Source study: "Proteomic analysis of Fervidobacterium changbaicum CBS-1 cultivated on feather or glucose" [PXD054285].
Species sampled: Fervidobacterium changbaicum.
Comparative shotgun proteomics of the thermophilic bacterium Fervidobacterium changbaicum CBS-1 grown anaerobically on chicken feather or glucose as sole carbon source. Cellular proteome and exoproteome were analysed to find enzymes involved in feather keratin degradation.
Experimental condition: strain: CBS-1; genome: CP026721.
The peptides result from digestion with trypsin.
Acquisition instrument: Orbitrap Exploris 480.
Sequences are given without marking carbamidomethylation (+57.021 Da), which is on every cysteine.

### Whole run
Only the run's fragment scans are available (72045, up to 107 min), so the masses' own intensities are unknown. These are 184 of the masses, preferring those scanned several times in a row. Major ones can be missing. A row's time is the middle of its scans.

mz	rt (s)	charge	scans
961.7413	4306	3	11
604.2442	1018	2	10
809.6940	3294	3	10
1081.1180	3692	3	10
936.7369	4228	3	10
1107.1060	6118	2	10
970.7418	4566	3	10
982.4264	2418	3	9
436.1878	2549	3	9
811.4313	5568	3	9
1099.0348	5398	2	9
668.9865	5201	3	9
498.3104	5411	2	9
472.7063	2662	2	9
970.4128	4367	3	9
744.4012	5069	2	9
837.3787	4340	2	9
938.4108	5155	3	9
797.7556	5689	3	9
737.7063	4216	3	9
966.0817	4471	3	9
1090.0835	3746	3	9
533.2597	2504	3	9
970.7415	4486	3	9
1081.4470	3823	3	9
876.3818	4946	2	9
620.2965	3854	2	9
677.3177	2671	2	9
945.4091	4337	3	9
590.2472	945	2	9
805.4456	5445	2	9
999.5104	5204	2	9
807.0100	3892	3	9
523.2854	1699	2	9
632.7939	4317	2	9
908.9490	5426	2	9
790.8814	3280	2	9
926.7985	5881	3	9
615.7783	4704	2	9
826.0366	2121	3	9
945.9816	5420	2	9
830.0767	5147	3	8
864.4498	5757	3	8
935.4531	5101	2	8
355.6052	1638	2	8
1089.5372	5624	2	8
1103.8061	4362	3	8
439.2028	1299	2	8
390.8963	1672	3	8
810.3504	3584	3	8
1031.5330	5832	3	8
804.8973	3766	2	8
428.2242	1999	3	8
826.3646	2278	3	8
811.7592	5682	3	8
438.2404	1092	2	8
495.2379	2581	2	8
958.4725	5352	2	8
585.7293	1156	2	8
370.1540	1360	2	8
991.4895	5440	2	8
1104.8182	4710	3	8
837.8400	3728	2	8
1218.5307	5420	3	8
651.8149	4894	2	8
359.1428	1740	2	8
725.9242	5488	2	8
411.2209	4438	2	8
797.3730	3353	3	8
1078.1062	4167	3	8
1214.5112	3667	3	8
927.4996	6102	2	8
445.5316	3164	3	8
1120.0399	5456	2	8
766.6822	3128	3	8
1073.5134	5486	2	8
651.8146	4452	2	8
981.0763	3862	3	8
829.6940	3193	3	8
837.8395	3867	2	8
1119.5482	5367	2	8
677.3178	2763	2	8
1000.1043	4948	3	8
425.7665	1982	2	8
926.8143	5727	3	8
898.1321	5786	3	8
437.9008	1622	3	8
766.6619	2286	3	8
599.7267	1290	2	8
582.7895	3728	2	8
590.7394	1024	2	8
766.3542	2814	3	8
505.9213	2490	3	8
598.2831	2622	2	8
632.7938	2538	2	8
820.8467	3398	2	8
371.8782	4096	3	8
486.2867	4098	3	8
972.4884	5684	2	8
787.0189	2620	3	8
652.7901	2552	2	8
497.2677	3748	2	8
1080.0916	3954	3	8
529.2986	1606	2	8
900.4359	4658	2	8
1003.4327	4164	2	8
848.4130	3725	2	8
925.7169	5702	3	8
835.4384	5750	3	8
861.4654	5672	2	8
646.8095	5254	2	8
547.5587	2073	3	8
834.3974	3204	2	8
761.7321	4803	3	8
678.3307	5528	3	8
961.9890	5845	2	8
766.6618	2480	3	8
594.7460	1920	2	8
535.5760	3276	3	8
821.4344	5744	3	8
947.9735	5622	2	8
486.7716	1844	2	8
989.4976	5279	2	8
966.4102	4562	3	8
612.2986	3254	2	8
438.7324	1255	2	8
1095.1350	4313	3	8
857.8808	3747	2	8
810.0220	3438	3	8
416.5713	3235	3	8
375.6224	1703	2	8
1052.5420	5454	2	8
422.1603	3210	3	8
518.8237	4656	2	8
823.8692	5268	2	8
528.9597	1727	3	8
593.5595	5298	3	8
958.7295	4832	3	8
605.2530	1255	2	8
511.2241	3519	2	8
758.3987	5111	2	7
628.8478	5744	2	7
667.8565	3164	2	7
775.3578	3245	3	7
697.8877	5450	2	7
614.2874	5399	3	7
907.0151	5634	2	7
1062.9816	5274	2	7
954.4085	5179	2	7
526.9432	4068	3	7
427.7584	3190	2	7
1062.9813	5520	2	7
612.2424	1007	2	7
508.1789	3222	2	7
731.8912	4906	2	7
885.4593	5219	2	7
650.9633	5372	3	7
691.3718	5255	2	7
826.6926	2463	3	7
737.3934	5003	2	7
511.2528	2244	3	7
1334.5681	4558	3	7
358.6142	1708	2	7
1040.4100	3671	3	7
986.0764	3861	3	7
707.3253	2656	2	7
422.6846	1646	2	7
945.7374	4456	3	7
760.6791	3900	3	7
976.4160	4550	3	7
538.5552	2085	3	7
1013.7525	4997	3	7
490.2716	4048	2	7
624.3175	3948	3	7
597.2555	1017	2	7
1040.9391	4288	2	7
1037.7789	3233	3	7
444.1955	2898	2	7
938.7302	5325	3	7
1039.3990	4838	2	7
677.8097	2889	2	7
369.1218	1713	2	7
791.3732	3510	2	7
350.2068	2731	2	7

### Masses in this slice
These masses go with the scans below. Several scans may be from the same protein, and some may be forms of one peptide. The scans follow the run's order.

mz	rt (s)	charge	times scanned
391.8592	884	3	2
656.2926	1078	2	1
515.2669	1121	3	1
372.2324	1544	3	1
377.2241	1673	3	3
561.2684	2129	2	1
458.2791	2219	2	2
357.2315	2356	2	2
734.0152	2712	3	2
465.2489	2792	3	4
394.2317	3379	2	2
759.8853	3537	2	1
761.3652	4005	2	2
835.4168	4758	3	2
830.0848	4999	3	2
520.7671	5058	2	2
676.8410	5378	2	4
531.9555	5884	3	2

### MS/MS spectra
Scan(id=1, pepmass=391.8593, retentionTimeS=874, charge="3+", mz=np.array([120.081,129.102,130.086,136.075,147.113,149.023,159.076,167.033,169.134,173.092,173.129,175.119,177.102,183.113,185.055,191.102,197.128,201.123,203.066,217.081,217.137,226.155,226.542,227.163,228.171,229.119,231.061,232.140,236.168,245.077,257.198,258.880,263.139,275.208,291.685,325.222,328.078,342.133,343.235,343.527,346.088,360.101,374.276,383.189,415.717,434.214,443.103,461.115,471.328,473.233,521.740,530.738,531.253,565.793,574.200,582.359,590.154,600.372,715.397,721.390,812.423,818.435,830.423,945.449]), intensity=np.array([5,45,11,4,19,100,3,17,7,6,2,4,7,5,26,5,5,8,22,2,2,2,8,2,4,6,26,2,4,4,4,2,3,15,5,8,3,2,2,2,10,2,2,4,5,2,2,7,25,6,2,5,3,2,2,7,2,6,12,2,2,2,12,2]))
Sequences that fit:
#1 IDDDDEPVKK - secure, 99%
From: 4Fe-4S dicluster domain-containing protein (CBS1_01715, A0ABX5QUE9)
Marked peaks:
129.10 → y1-H2O
471.33 → y4
147.11 → y1
275.21 → y2
715.40 → y6
830.42 → y7
130.09 → y1-NH3
346.09 → internal DDD
325.22 → internal PVK
201.12 → a2
582.36 → y5-H2O
461.12 → internal DDDD
229.12 → b2
473.23 → y8++
600.37 → y5
415.72 → y7++
291.69 → y5-H2O++
530.74 → y9++
257.20 → y2-H2O
236.17 → y4++
374.28 → y3
945.45 → y8
521.74 → y9-H2O++
812.42 → y7-H2O
574.20 → b5
360.10 → internal DDE

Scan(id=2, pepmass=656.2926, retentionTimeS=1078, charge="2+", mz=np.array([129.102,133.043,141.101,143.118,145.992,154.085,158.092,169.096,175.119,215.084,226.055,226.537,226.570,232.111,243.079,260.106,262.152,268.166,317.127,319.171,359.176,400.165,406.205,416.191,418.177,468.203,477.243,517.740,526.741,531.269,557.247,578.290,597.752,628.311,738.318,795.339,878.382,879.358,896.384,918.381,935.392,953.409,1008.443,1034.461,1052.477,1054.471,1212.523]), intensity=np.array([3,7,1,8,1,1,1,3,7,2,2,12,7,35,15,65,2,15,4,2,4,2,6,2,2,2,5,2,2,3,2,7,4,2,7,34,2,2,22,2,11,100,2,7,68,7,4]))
Sequences that fit:
#1 VCVGTGCTASGSR - secure, 99%
From: 4Fe-4S dicluster domain-containing protein (CBS1_01715, A0ABX5QUE9)
Marked peaks:
953.41 → y10
1052.48 → y11
260.11 → b2
232.11 → a2
795.34 → y8
896.38 → y9
935.39 → y10-H2O
738.32 → y7
578.29 → y6
1034.46 → y11-H2O
133.04 → immonium C(cam)
175.12 → y1
406.21 → y4
477.24 → y5
317.13 → internal CVG
359.18 → b3
1212.52 → y12
597.75 → y12-H2O++
262.15 → y2
517.74 → y11-H2O++
319.17 → y3
416.19 → b4
468.20 → y10-H2O++
526.74 → y11++
418.18 → internal CVGT
878.38 → y9-H2O
879.36 → y9-NH3
158.09 → y1-NH3

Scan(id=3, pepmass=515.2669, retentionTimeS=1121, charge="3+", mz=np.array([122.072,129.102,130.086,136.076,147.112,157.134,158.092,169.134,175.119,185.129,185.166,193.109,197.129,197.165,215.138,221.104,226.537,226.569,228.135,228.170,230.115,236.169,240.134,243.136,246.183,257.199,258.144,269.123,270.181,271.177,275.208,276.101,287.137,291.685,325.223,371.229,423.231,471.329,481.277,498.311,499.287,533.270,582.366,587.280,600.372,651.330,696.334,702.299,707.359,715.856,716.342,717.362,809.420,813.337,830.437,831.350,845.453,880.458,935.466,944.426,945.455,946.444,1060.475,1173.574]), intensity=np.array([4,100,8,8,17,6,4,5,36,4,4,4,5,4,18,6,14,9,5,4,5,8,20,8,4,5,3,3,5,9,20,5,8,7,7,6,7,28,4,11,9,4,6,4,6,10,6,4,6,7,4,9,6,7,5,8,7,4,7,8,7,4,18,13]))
Against scan 1, this peptide measures about 370.22 Da heavier. The peaks in common include that scan's y1, y2, y4, y4++, y5, y7 and y8. Moved by the same mass, divided by the ion's charge: scan 1's b5 to 944.43 (b8 here), y9++ to 715.86 (y12++ here).
Sequences that fit:
#1 IEKIDDDDEPVKK - secure, 99%
From: 4Fe-4S dicluster domain-containing protein (CBS1_01715, A0ABX5QUE9)
Marked peaks:
129.10 → y1-H2O
471.33 → y4
275.21 → y2
1060.48 → y9
215.14 → a2
147.11 → y1
1173.57 → y10
651.33 → y11++
130.09 → y1-NH3
243.14 → b2
944.43 → b8
236.17 → y4++
291.69 → y5-H2O++
715.86 → y12++
945.46 → y8
325.22 → internal PVK
600.37 → y5
582.37 → y5-H2O
371.23 → b3
257.20 → y2-H2O
830.44 → y7
587.28 → y10++

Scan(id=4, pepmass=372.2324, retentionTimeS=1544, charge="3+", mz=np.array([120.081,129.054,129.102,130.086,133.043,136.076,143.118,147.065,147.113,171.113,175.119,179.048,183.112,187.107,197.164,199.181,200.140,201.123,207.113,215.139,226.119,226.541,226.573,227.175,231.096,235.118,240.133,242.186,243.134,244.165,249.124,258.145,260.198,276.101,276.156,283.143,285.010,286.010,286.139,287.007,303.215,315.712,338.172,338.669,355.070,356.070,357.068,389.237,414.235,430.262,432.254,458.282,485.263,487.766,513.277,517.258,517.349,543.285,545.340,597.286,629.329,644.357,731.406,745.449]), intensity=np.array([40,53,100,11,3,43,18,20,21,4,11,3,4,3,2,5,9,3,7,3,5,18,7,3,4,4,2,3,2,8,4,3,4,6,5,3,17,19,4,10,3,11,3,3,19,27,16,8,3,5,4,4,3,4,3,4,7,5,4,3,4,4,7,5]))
Sequences that fit:
#1 AKGLDIKIEK - probable, 85%
From: 4Fe-4S dicluster domain-containing protein (CBS1_01715, A0ABX5QUE9)
Marked peaks:
129.10 → y1-H2O
120.08 → b3-H2O++
147.11 → y1
315.71 → y5++
130.09 → y1-NH3
200.14 → b2
389.24 → y3
745.45 → y6
276.16 → y2
458.28 → y8++
183.11 → b2-NH3
258.15 → y2-H2O
485.26 → b5
240.13 → b3-NH3

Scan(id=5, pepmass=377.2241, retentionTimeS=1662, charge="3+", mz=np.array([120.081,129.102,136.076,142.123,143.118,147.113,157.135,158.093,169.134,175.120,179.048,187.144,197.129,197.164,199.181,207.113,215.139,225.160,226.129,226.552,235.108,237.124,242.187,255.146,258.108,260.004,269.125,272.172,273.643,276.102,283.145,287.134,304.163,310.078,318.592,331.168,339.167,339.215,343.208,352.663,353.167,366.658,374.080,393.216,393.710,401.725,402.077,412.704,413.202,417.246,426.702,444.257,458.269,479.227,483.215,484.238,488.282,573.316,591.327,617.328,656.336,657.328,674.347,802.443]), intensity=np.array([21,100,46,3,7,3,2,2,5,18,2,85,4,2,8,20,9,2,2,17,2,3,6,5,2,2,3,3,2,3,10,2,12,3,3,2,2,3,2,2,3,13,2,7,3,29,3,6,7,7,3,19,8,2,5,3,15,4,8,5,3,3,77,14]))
Sequences that fit:
#1 TLLKGEAIER - secure, 99%
From: 4Fe-4S dicluster domain-containing protein (CBS1_01715, A0ABX5QUE9)
Marked peaks:
187.14 → a2
674.35 → y6
401.73 → y7++
175.12 → y1
488.28 → y4
802.44 → y7
304.16 → y2
215.14 → b2
458.27 → y8++
417.25 → y3
393.22 → y7-NH3++
242.19 → internal LK
617.33 → y5
197.13 → b2-H2O
656.34 → y6-H2O
657.33 → y6-NH3
287.13 → y2-NH3
158.09 → y1-NH3
258.11 → internal GEA

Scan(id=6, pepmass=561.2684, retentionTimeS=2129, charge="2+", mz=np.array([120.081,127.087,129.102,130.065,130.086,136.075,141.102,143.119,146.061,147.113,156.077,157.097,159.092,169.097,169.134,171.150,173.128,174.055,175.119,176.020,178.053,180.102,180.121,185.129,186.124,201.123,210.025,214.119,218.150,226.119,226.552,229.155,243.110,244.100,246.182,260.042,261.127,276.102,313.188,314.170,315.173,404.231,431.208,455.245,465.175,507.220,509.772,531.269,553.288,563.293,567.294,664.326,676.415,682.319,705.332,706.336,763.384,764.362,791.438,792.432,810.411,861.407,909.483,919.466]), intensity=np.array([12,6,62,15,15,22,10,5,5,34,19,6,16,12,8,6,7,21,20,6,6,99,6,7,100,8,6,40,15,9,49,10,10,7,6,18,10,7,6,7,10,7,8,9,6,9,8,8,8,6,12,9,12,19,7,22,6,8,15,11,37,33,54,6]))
Sequences that fit:
#1 IM(+15.99)PSGITYSH - favoured, 70%
From: 4Fe-4S dicluster domain-containing protein (CBS1_01715, A0ABX5QUE9), if the peptide is right
Marked peaks:
861.41 → y8
136.08 → immonium Y
156.08 → y1
261.13 → b2
243.11 → y2
507.22 → y4
431.21 → y8++
764.36 → y7

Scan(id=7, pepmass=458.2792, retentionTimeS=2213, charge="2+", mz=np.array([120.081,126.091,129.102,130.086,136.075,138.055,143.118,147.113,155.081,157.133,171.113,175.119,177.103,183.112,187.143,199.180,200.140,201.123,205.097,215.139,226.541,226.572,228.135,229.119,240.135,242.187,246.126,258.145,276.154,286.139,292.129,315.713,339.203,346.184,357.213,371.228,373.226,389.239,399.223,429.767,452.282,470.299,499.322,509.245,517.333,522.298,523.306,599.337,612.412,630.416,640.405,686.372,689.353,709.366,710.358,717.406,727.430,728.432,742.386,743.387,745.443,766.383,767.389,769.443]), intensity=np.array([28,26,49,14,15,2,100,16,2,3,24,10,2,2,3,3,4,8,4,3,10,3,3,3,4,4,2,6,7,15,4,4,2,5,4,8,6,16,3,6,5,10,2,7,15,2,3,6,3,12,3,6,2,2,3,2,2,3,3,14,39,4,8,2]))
Compared with scan 4, this peptide measures about 199.13 Da lighter. Shared peaks include scan 4's y1, y2, y3, y5++ and y6. Shifted by that mass: scan 4's b5 to 286.14 (b3 here).
Sequences that fit:
#1 GLDIKIEK - secure, 99%
From: 4Fe-4S dicluster domain-containing protein (CBS1_01715, A0ABX5QUE9)
Marked peaks:
143.12 → a2
129.10 → y1-H2O
745.44 → y6
171.11 → b2
147.11 → y1
389.24 → y3
286.14 → b3
517.33 → y4
130.09 → y1-NH3
630.42 → y5
470.30 → internal LDIK
201.12 → internal LD-CO
371.23 → y3-H2O
276.15 → y2
373.23 → y6++
258.15 → a3
429.77 → y7++
357.21 → internal DIK
242.19 → internal IK
315.71 → y5++
399.22 → b4
640.41 → b6
229.12 → internal LD
612.41 → y5-H2O
769.44 → b7
499.32 → y4-H2O
727.43 → y6-H2O

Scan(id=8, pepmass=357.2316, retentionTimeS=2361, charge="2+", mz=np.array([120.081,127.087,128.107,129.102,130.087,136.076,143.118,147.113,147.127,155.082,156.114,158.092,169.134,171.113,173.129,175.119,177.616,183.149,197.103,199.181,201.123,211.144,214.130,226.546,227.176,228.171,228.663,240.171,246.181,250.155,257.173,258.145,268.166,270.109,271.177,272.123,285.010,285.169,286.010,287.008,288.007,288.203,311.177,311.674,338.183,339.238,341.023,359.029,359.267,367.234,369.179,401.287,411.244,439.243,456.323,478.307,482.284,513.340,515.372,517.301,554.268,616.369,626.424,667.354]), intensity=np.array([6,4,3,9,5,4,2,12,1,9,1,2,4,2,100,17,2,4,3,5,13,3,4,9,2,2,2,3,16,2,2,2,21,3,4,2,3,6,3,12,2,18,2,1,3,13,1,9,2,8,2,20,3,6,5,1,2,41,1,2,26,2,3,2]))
Sequences that fit:
#1 SLGPLVK - secure, 99%
From: 4Fe-4S dicluster domain-containing protein (CBS1_01715, A0ABX5QUE9)
Marked peaks:
173.13 → a2
513.34 → y5
268.17 → internal LGP
246.18 → y2
201.12 → b2
147.11 → y1
155.08 → internal GP
129.10 → y1-H2O
367.23 → internal GPLV
456.32 → y4
130.09 → y1-NH3
127.09 → internal GP-CO
183.15 → internal PL-CO
626.42 → y6
211.14 → internal PL
228.17 → y2-H2O
228.66 → y4++
359.27 → y3
258.15 → b3
257.17 → y5++
143.12 → internal LG-CO
171.11 → internal LG

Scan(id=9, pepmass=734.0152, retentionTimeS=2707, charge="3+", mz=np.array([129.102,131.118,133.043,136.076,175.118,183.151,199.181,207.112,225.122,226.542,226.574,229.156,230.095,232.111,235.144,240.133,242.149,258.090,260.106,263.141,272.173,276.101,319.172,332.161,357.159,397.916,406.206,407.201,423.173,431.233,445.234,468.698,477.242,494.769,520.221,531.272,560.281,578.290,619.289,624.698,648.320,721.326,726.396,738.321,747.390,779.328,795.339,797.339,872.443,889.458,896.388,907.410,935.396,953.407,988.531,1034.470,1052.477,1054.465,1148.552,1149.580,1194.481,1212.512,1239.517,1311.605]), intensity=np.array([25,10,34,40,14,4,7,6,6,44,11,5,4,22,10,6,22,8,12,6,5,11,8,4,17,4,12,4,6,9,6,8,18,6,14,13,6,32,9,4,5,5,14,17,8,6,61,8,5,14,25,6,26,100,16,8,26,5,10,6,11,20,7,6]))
Relative to scan 2, the neutral mass is about 888.45 Da heavier. Shared peaks include scan 2's y5, y6, y7, y8, y9, y10, y11 and y12. Shifted by that mass: scan 2's b2 to 1148.55 (b9 here).
Sequences that fit:
#1 LQKPCVYVCVGTGCTASGSR - secure, 99%
From: 4Fe-4S dicluster domain-containing protein (CBS1_01715, A0ABX5QUE9)
Marked peaks:
953.41 → y10
795.34 → y8
136.08 → immonium Y
133.04 → immonium C(cam)
578.29 → y6
1052.48 → y11
935.40 → y10-H2O
896.39 → y9
242.15 → b2
232.11 → internal CV-CO
1212.51 → y12
477.24 → y5
738.32 → y7
357.16 → internal PCV
988.53 → b8
889.46 → b7
726.40 → b6
175.12 → y1
520.22 → internal PCVY
406.21 → y4
260.11 → internal CV
1194.48 → y12-H2O
1148.55 → b9
235.14 → internal VY-CO
619.29 → internal PCVYV
319.17 → y3
468.70 → y10-NH3++
258.09 → internal PC
1034.47 → y11-H2O
445.23 → b7++
494.77 → b8++
225.12 → b2-NH3
263.14 → internal VY
560.28 → y6-H2O
872.44 → b7-NH3
230.10 → internal PC-CO

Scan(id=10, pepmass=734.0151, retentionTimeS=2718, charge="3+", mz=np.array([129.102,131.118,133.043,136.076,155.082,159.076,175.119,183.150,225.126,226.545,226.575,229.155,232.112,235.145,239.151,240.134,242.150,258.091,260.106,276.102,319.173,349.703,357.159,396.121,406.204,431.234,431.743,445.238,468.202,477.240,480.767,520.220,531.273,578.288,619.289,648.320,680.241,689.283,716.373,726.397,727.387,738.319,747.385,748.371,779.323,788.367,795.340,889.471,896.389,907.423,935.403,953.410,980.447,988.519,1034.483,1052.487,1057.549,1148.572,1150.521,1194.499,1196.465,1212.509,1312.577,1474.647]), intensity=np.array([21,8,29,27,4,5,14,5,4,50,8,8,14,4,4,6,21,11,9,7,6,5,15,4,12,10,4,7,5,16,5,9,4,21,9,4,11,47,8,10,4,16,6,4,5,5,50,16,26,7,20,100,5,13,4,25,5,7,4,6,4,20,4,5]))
Same precursor as scan 9 and at about the same time. The peaks in common include that scan's y5, y6, y7, y8, y9, y10, y11 and y12.
Sequences that fit:
#1 LQKPCVYVCVGTGCTASGSR - secure, 99%
From: 4Fe-4S dicluster domain-containing protein (CBS1_01715, A0ABX5QUE9)
Marked peaks:
953.41 → y10
795.34 → y8
133.04 → immonium C(cam)
136.08 → immonium Y
896.39 → y9
1052.49 → y11
242.15 → b2
578.29 → y6
935.40 → y10-H2O
1212.51 → y12
738.32 → y7
477.24 → y5
357.16 → internal PCV
232.11 → internal CV-CO
175.12 → y1
988.52 → b8
406.20 → y4
258.09 → internal PC
726.40 → b6
619.29 → internal PCVYV
520.22 → internal PCVY
260.11 → internal CV
445.24 → b7++
319.17 → y3
1194.50 → y12-H2O
779.32 → internal PCVYVC
468.20 → y10-H2O++
1474.65 → y14
159.08 → internal GT
225.13 → b2-NH3

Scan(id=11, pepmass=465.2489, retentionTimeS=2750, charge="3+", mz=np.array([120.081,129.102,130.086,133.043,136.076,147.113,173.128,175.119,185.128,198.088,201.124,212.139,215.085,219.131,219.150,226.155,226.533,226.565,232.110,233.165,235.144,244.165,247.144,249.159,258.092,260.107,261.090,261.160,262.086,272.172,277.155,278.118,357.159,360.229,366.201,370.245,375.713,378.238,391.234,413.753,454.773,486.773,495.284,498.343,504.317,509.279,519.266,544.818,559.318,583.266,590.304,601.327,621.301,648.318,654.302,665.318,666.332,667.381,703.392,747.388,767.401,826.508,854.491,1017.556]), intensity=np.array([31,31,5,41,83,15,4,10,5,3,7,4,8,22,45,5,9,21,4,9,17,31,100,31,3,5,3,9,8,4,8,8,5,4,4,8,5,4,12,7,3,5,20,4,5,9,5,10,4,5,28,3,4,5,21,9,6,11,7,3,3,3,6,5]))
Sequences that fit:
#1 KLQKPCVYVCV - favoured, 80%
From: 4Fe-4S dicluster domain-containing protein (CBS1_01715, A0ABX5QUE9), if the peptide is right
Marked peaks:
136.08 → immonium Y
133.04 → immonium C(cam)
509.28 → b8++
370.25 → b3
278.12 → y2
854.49 → b7
1017.56 → b8
260.11 → y2-H2O
498.34 → b4

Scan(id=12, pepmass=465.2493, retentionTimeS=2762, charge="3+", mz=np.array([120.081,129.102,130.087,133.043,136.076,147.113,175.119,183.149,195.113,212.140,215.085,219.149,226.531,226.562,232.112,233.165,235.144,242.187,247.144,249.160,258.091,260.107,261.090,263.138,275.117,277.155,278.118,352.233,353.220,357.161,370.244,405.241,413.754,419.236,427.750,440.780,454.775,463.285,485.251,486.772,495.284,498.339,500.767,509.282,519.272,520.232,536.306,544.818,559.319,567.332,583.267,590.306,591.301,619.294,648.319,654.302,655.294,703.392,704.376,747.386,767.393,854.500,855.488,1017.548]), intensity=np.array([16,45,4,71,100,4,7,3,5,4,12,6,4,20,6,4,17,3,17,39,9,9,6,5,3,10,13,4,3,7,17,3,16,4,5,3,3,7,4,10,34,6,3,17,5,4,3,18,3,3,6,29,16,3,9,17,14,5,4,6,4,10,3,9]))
Sequences that fit:
#1 KLQKPCVYVCV - secure, 99%
From: 4Fe-4S dicluster domain-containing protein (CBS1_01715, A0ABX5QUE9)
Marked peaks:
136.08 → immonium Y
133.04 → immonium C(cam)
509.28 → b8++
370.24 → b3
278.12 → y2
854.50 → b7
1017.55 → b8
260.11 → y2-H2O
357.16 → internal PCV
498.34 → b4
427.75 → b7++
485.25 → internal KPCV
352.23 → b3-H2O
419.24 → b7-NH3++
242.19 → b2
619.29 → internal PCVYV
353.22 → b3-NH3
500.77 → b8-NH3++

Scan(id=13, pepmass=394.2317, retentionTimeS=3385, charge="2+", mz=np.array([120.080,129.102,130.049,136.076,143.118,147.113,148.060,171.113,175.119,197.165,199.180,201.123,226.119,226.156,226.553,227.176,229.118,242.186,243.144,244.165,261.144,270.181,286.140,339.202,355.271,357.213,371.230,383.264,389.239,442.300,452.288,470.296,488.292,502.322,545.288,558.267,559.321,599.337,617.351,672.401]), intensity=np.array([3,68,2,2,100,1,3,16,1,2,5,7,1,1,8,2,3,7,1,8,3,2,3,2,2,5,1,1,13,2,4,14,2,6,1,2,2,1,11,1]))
Relative to scan 7, the neutral mass is about 128.10 Da lighter. Recurring here: scan 7's b2 and b3. Shifted by that mass: scan 7's y2 to 148.06 (y1 here), y3 to 261.14 (y2 here), y4 to 389.24 (y3 here), y5 to 502.32 (y4 here), y6 to 617.35 (y5 here).
Sequences that fit:
#1 GLDIKIE - secure, 98%
From: 4Fe-4S dicluster domain-containing protein (CBS1_01715, A0ABX5QUE9)
Marked peaks:
143.12 → a2
171.11 → b2
470.30 → internal LDIK
389.24 → y3
617.35 → y5
201.12 → internal LD-CO
242.19 → internal IK
502.32 → y4
357.21 → internal DIK
261.14 → y2
286.14 → b3
148.06 → y1
229.12 → internal LD
355.27 → internal IKI
130.05 → y1-H2O
371.23 → y3-H2O
599.34 → y5-H2O

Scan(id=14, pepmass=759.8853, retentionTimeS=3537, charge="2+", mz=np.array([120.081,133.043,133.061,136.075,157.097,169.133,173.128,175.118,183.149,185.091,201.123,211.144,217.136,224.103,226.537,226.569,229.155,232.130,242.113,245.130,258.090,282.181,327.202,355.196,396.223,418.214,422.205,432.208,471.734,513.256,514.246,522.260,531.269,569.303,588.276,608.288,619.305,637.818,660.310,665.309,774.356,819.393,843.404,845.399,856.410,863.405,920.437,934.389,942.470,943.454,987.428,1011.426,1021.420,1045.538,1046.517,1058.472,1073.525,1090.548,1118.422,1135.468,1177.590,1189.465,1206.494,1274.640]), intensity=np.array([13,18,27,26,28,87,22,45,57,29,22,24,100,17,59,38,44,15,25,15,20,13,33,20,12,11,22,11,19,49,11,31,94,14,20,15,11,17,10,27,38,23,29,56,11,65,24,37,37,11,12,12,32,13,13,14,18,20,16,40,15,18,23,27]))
Sequences that fit:
#1 IMPSGITYSHVTVN - secure, 99%
From: 4Fe-4S dicluster domain-containing protein (CBS1_01715, A0ABX5QUE9)
Marked peaks:
217.14 → a2
133.06 → y1
1274.64 → y12
136.08 → immonium Y
920.44 → y8
819.39 → y7
1090.55 → y10
1073.53 → y10-NH3
637.82 → y12++
1177.59 → y11
232.13 → y2
245.13 → b2
569.30 → y5

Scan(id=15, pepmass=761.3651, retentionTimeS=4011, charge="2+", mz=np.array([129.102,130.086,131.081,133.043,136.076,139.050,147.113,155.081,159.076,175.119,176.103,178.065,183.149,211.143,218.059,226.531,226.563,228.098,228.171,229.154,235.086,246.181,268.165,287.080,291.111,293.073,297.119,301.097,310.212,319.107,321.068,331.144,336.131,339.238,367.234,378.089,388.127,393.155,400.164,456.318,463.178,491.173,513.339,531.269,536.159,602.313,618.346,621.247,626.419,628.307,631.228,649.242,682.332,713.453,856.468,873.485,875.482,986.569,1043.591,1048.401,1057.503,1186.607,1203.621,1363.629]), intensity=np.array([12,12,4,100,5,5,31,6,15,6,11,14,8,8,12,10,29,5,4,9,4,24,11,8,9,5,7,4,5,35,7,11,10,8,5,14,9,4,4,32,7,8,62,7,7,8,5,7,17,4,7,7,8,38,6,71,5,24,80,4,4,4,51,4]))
Relative to scan 8, this peptide measures about 808.27 Da heavier. The peaks in common include that scan's y1, y2, y4, y5 and y6.
Sequences that fit:
#1 TGCCGLCSLGPLVK - secure, 99%
From: 4Fe-4S dicluster domain-containing protein (CBS1_01715, A0ABX5QUE9)
Marked peaks:
133.04 → immonium C(cam)
1043.59 → y10
873.49 → y8
513.34 → y5
1203.62 → y11
713.45 → y7
319.11 → b3
456.32 → y4
147.11 → y1
986.57 → y9
246.18 → y2
626.42 → y6
159.08 → b2
378.09 → internal GCC
130.09 → y1-NH3
218.06 → internal GC
129.10 → y1-H2O
331.14 → internal CGL
268.17 → internal LGP
229.15 → y2-NH3
291.11 → a3
682.33 → y12++
602.31 → y11++
183.15 → internal PL-CO
211.14 → internal PL
491.17 → internal CCGL
631.23 → b6-H2O
621.25 → a6
649.24 → b6
321.07 → internal CC
536.16 → b5
155.08 → internal GP
310.21 → internal PLV
367.23 → internal GPLV
293.07 → internal CC-CO
228.17 → y2-H2O
301.10 → b3-H2O
1048.40 → b10-H2O
131.08 → a2

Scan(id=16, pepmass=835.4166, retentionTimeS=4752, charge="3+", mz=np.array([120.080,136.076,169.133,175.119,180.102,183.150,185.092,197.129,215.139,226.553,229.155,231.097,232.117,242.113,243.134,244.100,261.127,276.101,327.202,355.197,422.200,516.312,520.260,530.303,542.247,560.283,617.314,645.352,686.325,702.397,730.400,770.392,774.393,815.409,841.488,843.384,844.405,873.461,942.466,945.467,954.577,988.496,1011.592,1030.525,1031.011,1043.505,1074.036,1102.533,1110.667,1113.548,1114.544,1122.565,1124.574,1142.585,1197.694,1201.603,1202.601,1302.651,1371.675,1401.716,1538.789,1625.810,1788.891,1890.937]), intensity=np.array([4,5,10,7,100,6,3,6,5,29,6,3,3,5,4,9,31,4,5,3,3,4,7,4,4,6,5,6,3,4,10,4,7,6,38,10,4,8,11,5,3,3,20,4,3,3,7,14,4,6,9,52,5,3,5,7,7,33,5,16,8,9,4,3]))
Sequences that fit:
#1 IM(+15.99)PSGITYSHVTVNDVEEIVER - secure, 99%
From: 4Fe-4S dicluster domain-containing protein (CBS1_01715, A0ABX5QUE9)
Marked peaks:
1122.57 → y20++
1302.65 → y11
261.13 → b2
1401.72 → y12
1102.53 → y9
1625.81 → y14
1538.79 → y13
873.46 → y7
175.12 → y1
774.39 → y6
1202.60 → b11
1201.60 → y10
1074.04 → y19++
1113.55 → y20-H2O++
197.13 → b2-CH4SO
645.35 → y5
242.11 → internal PSG
945.47 → y16++
136.08 → immonium Y
516.31 → y4
1030.53 → y18++
1788.89 → y15
988.50 → y8
355.20 → internal PSGI
Another precursor seems to contribute: EITESVGIPTIGIGAGR, 2+, precursor 835.46. Ions: b2 243.13, y6 530.30, y9 841.49, y10 954.58, y11 1011.59, y12 1110.67, y13 1197.69

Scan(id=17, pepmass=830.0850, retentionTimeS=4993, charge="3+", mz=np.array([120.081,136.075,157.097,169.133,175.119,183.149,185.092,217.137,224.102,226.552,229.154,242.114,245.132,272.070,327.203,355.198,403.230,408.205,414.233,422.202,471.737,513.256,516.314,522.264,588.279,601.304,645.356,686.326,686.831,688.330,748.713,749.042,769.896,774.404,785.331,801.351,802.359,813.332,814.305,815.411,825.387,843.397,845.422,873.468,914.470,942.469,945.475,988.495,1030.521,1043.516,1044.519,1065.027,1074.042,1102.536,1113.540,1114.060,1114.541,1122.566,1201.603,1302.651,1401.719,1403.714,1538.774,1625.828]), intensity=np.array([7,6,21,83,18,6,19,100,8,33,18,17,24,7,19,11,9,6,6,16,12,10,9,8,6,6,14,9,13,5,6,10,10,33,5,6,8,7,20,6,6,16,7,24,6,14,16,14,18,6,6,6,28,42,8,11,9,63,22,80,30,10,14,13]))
Compared with scan 16, the neutral mass is about 15.99 Da lighter. The peaks in common include scan 16's y11, y12, y13, y14, y16++, y18++, y19++ and y20++. Shifted by that mass: scan 16's b2 to 245.13.
Sequences that fit:
#1 IMPSGITYSHVTVNDVEEIVER - secure, 99%
From: 4Fe-4S dicluster domain-containing protein (CBS1_01715, A0ABX5QUE9)
Marked peaks:
217.14 → a2
1302.65 → y11
1122.57 → y20++
1102.54 → y9
774.40 → y6
1401.72 → y12
1074.04 → y19++
873.47 → y7
245.13 → b2
1201.60 → y10
157.10 → internal PS-CO
185.09 → internal PS
175.12 → y1
1030.52 → y18++
242.11 → internal PSG
945.48 → y16++
988.50 → y8
645.36 → y5
1538.77 → y13
1625.83 → y14
355.20 → internal PSGI
1114.06 → y20-NH3++
769.90 → y13++
749.04 → y20+++ M+1
516.31 → y4
403.23 → y3
224.10 → internal PSG-H2O
1113.54 → y20-H2O++
845.42 → b8-H2O
748.71 → y20+++
414.23 → internal VTVN
601.30 → y10++
1065.03 → y19-H2O++
1043.52 → b19++
136.08 → immonium Y

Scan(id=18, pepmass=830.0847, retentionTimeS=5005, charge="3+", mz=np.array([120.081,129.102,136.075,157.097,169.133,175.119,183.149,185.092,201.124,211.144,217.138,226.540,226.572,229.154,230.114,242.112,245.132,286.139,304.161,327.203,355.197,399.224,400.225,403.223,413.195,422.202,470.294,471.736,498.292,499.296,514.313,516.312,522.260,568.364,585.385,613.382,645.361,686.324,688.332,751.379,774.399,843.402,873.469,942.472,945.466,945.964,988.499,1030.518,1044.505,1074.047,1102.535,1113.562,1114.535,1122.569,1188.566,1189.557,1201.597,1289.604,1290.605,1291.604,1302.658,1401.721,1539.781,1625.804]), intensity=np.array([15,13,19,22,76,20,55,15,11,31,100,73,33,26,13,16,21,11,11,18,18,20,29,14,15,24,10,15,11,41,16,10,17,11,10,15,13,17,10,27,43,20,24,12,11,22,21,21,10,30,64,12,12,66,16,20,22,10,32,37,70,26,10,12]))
Same precursor as scan 17 and at about the same time. The peaks in common include scan 17's y10, y11, y12, y14, y16++, y18++, y19++ and y20++.
Sequences that fit:
#1 IMPSGITYSHVTVNDVEEIVER - secure, 99%
From: 4Fe-4S dicluster domain-containing protein (CBS1_01715, A0ABX5QUE9)
Marked peaks:
217.14 → a2
1302.66 → y11
1122.57 → y20++
1102.54 → y9
774.40 → y6
499.30 → y4-NH3
1074.05 → y19++
1401.72 → y12
873.47 → y7
157.10 → internal PS-CO
945.96 → y16++ M+1
1201.60 → y10
1030.52 → y18++
988.50 → y8
245.13 → b2
175.12 → y1
136.08 → immonium Y
355.20 → internal PSGI
242.11 → internal PSG
185.09 → internal PS
403.22 → y3
645.36 → y5
1113.56 → y20-H2O++
1625.80 → y14
945.47 → y16++
304.16 → y2
201.12 → internal VT
516.31 → y4

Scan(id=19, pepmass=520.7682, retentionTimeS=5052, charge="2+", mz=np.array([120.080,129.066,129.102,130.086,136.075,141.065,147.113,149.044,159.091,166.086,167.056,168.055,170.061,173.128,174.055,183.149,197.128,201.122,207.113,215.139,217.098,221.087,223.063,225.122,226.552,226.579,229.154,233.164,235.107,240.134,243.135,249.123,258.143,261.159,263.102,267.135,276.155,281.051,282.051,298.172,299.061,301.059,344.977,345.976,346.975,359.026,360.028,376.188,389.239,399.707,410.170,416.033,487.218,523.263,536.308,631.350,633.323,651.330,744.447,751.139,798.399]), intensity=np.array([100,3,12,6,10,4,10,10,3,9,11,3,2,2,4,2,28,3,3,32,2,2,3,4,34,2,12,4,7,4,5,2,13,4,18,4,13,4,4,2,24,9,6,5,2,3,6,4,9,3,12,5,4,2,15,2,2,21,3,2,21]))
Sequences that fit:
#1 ELFDFIEK - secure, 99%
From: 4Fe-4S dicluster domain-containing protein (CBS1_01715, A0ABX5QUE9)
Marked peaks:
120.08 → immonium F
215.14 → a2
651.33 → y5
798.40 → y6
263.10 → internal FD
536.31 → y4
276.16 → y2
258.14 → y2-H2O
410.17 → internal FDF
129.10 → y1-H2O
147.11 → y1
389.24 → y3
235.11 → internal FD-CO
130.09 → y1-NH3
243.14 → b2
376.19 → internal LFD
487.22 → b4-H2O
233.16 → internal LF-CO
225.12 → b2-H2O
261.16 → internal LF
399.71 → y6++
633.32 → y5-H2O

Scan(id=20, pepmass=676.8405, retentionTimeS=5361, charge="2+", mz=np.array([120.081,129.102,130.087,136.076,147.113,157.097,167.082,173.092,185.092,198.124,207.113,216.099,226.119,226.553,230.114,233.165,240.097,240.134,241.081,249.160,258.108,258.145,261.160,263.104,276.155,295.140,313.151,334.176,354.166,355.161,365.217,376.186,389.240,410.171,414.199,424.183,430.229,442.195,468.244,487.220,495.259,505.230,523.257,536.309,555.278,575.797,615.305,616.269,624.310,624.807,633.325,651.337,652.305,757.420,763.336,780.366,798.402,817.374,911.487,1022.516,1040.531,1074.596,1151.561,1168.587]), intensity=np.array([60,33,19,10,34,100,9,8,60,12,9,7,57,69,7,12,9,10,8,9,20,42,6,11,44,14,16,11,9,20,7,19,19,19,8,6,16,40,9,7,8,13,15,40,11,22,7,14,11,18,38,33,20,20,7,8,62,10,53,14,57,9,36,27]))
Against scan 19, this peptide measures about 312.14 Da heavier. Shared peaks include that scan's y1, y2, y3, y4, y5 and y6. Shifted by that mass: scan 19's b2 to 555.28 (b5 here).
Sequences that fit:
#1 SPQELFDFIEK - secure, 99%
From: 4Fe-4S dicluster domain-containing protein (CBS1_01715, A0ABX5QUE9)
Marked peaks:
157.10 → a2
798.40 → y6
120.08 → immonium F
185.09 → b2
226.12 → internal PQ
1040.53 → y8
911.49 → y7
276.16 → y2
258.15 → y2-H2O
442.20 → b4
536.31 → y4
633.33 → y10++
1151.56 → y9-NH3
147.11 → y1
651.34 → y5
129.10 → y1-H2O
1168.59 → y9
575.80 → y9-H2O++
258.11 → internal QE
355.16 → internal PQE
376.19 → internal LFD
130.09 → y1-NH3
389.24 → y3
410.17 → internal FDF
624.81 → y10-NH3++
313.15 → b3
523.26 → internal LFDF
1022.52 → y8-H2O
295.14 → b3-H2O
505.23 → internal ELFD
233.17 → internal LF-CO
198.12 → internal PQ-CO
263.10 → internal FD
555.28 → b5
817.37 → b7
468.24 → internal PQEL
240.10 → internal QE-H2O
167.08 → b2-H2O
414.20 → a4
230.11 → internal QE-CO
424.18 → b4-H2O
261.16 → internal LF

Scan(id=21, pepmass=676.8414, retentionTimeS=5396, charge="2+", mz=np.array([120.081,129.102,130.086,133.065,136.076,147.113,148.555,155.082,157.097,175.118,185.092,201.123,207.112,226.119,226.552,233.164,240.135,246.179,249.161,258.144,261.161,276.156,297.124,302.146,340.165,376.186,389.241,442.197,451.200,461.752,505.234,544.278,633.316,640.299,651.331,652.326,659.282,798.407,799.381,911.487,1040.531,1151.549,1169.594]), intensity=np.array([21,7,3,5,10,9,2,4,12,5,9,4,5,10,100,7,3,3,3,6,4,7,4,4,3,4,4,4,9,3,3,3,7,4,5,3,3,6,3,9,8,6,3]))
Same precursor as scan 20. The peaks in common include scan 20's b4, y1, y2, y3, y5, y6, y7 and y8.
Sequences that fit:
#1 SPQELFDFIEK - secure, 99%
From: 4Fe-4S dicluster domain-containing protein (CBS1_01715, A0ABX5QUE9)
Marked peaks:
120.08 → immonium F
157.10 → a2
185.09 → b2
147.11 → y1
911.49 → y7
1040.53 → y8
276.16 → y2
129.10 → y1-H2O
258.14 → y2-H2O
1151.55 → y9-NH3
798.41 → y6
651.33 → y5
389.24 → y3
442.20 → b4
376.19 → internal LFD
505.23 → internal ELFD
130.09 → y1-NH3

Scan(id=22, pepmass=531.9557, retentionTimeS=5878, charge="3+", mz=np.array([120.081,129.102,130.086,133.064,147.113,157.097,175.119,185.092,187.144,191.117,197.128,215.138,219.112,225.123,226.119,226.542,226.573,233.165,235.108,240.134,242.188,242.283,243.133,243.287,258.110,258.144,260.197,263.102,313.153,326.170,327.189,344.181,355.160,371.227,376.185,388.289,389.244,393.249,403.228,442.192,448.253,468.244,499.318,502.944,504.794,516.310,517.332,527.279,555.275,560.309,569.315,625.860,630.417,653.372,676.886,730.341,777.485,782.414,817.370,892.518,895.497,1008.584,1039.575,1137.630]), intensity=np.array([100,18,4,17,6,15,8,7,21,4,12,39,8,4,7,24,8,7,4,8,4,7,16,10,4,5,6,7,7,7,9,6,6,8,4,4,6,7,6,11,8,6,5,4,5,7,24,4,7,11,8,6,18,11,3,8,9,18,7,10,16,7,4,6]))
Relative to scan 21, this peptide measures about 241.18 Da heavier. The peaks in common include that scan's b2, b4 and y1. Moved by the same mass: that scan's y2 to 517.33 (y4 here), y3 to 630.42 (y5 here), y5 to 892.52 (y7 here), y6 to 1039.58 (y8 here).
Sequences that fit:
#1 SPQELFDFIEKLK - secure, 99%
From: 4Fe-4S dicluster domain-containing protein (CBS1_01715, A0ABX5QUE9)
Marked peaks:
120.08 → immonium F
517.33 → y4
129.10 → y1-H2O
630.42 → y5
157.10 → a2
442.19 → b4
892.52 → y7
777.49 → y6
730.34 → internal PQELFD
371.23 → internal IEK
313.15 → b3
185.09 → b2
555.28 → b5
817.37 → b7
355.16 → internal PQE
468.24 → internal PQEL
260.20 → y2
147.11 → y1
389.24 → y6++
499.32 → y4-H2O
527.28 → a5
388.29 → y3
1039.58 → y8
130.09 → y1-NH3
502.94 → y12+++
242.19 → y2-H2O
376.19 → internal LFD
Another precursor seems to contribute: ELTLEILEHIVER, 3+, precursor 531.97. Ions: y1 175.12, b2 243.13, b3 344.18, y3 403.23, y4 516.31, y5 653.37, y6 782.41, y7 895.50, y8 1008.58, y9 1137.63

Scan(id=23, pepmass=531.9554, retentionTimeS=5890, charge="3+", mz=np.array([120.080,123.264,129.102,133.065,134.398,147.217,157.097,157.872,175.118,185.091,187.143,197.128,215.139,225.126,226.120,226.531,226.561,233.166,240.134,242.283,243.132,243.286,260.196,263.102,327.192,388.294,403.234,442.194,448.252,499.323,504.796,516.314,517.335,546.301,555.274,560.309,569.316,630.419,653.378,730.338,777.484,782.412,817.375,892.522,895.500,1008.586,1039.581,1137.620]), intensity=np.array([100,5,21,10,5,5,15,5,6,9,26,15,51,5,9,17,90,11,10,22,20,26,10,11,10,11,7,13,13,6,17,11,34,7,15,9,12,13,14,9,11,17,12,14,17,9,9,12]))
Same precursor as scan 22 and at about the same time. Shared peaks include that scan's b7, y2, y3, y4, y5, y6, y7 and y8.
Sequences that fit:
#1 SPQELFDFIEKLK - secure, 99%
From: 4Fe-4S dicluster domain-containing protein (CBS1_01715, A0ABX5QUE9)
Marked peaks:
120.08 → immonium F
517.34 → y4
129.10 → y1-H2O
157.10 → a2
555.27 → b5
892.52 → y7
442.19 → b4
630.42 → y5
817.38 → b7
388.29 → y3
777.48 → y6
260.20 → y2
730.34 → internal PQELFD
1039.58 → y8
185.09 → b2
499.32 → y4-H2O
Another precursor seems to contribute: ELTLEILEHIVER, 3+, precursor 531.97. Ions: y1 175.12, b2 243.13, y4 516.31, y6 782.41, y7 895.50, y8 1008.59, y9 1137.62

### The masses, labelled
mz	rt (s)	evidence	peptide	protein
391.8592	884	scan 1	IDDDDEPVKK	4Fe-4S dicluster domain-containing protein (A0ABX5QUE9)
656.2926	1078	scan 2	VCVGTGCTASGSR	4Fe-4S dicluster domain-containing protein (A0ABX5QUE9)
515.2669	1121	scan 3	IEKIDDDDEPVKK	4Fe-4S dicluster domain-containing protein (A0ABX5QUE9)
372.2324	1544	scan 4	AKGLDIKIEK	4Fe-4S dicluster domain-containing protein (A0ABX5QUE9)
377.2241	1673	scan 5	TLLKGEAIER	4Fe-4S dicluster domain-containing protein (A0ABX5QUE9)
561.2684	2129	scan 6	IM(+15.99)PSGITYSH (uncertain)	4Fe-4S dicluster domain-containing protein (A0ABX5QUE9), if the peptide is right
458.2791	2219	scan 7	GLDIKIEK	4Fe-4S dicluster domain-containing protein (A0ABX5QUE9)
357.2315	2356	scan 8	SLGPLVK	4Fe-4S dicluster domain-containing protein (A0ABX5QUE9)
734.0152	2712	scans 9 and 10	LQKPCVYVCVGTGCTASGSR	4Fe-4S dicluster domain-containing protein (A0ABX5QUE9)
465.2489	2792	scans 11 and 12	KLQKPCVYVCV	4Fe-4S dicluster domain-containing protein (A0ABX5QUE9)
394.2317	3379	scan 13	GLDIKIE	4Fe-4S dicluster domain-containing protein (A0ABX5QUE9)
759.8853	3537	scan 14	IMPSGITYSHVTVN	4Fe-4S dicluster domain-containing protein (A0ABX5QUE9)
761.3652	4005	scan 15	TGCCGLCSLGPLVK	4Fe-4S dicluster domain-containing protein (A0ABX5QUE9)
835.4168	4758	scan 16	IM(+15.99)PSGITYSHVTVNDVEEIVER	4Fe-4S dicluster domain-containing protein (A0ABX5QUE9)
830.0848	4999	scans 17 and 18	IMPSGITYSHVTVNDVEEIVER	4Fe-4S dicluster domain-containing protein (A0ABX5QUE9)
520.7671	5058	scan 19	ELFDFIEK	4Fe-4S dicluster domain-containing protein (A0ABX5QUE9)
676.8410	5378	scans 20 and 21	SPQELFDFIEK	4Fe-4S dicluster domain-containing protein (A0ABX5QUE9)
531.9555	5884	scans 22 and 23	SPQELFDFIEKLK	4Fe-4S dicluster domain-containing protein (A0ABX5QUE9)

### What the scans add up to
- Scans 1, 2, 3, 4, 5, 7, 8, 9, 10, 12, 13, 14, 15, 16, 17, 18, 19, 20, 21, 22 and 23: 16 peptides of 4Fe-4S dicluster domain-containing protein (CBS1_01715, A0ABX5QUE9). These scans cover residues 3-15, 21-41 and 53-118 of its 624 residues. Scans 6 and 11 may belong here too.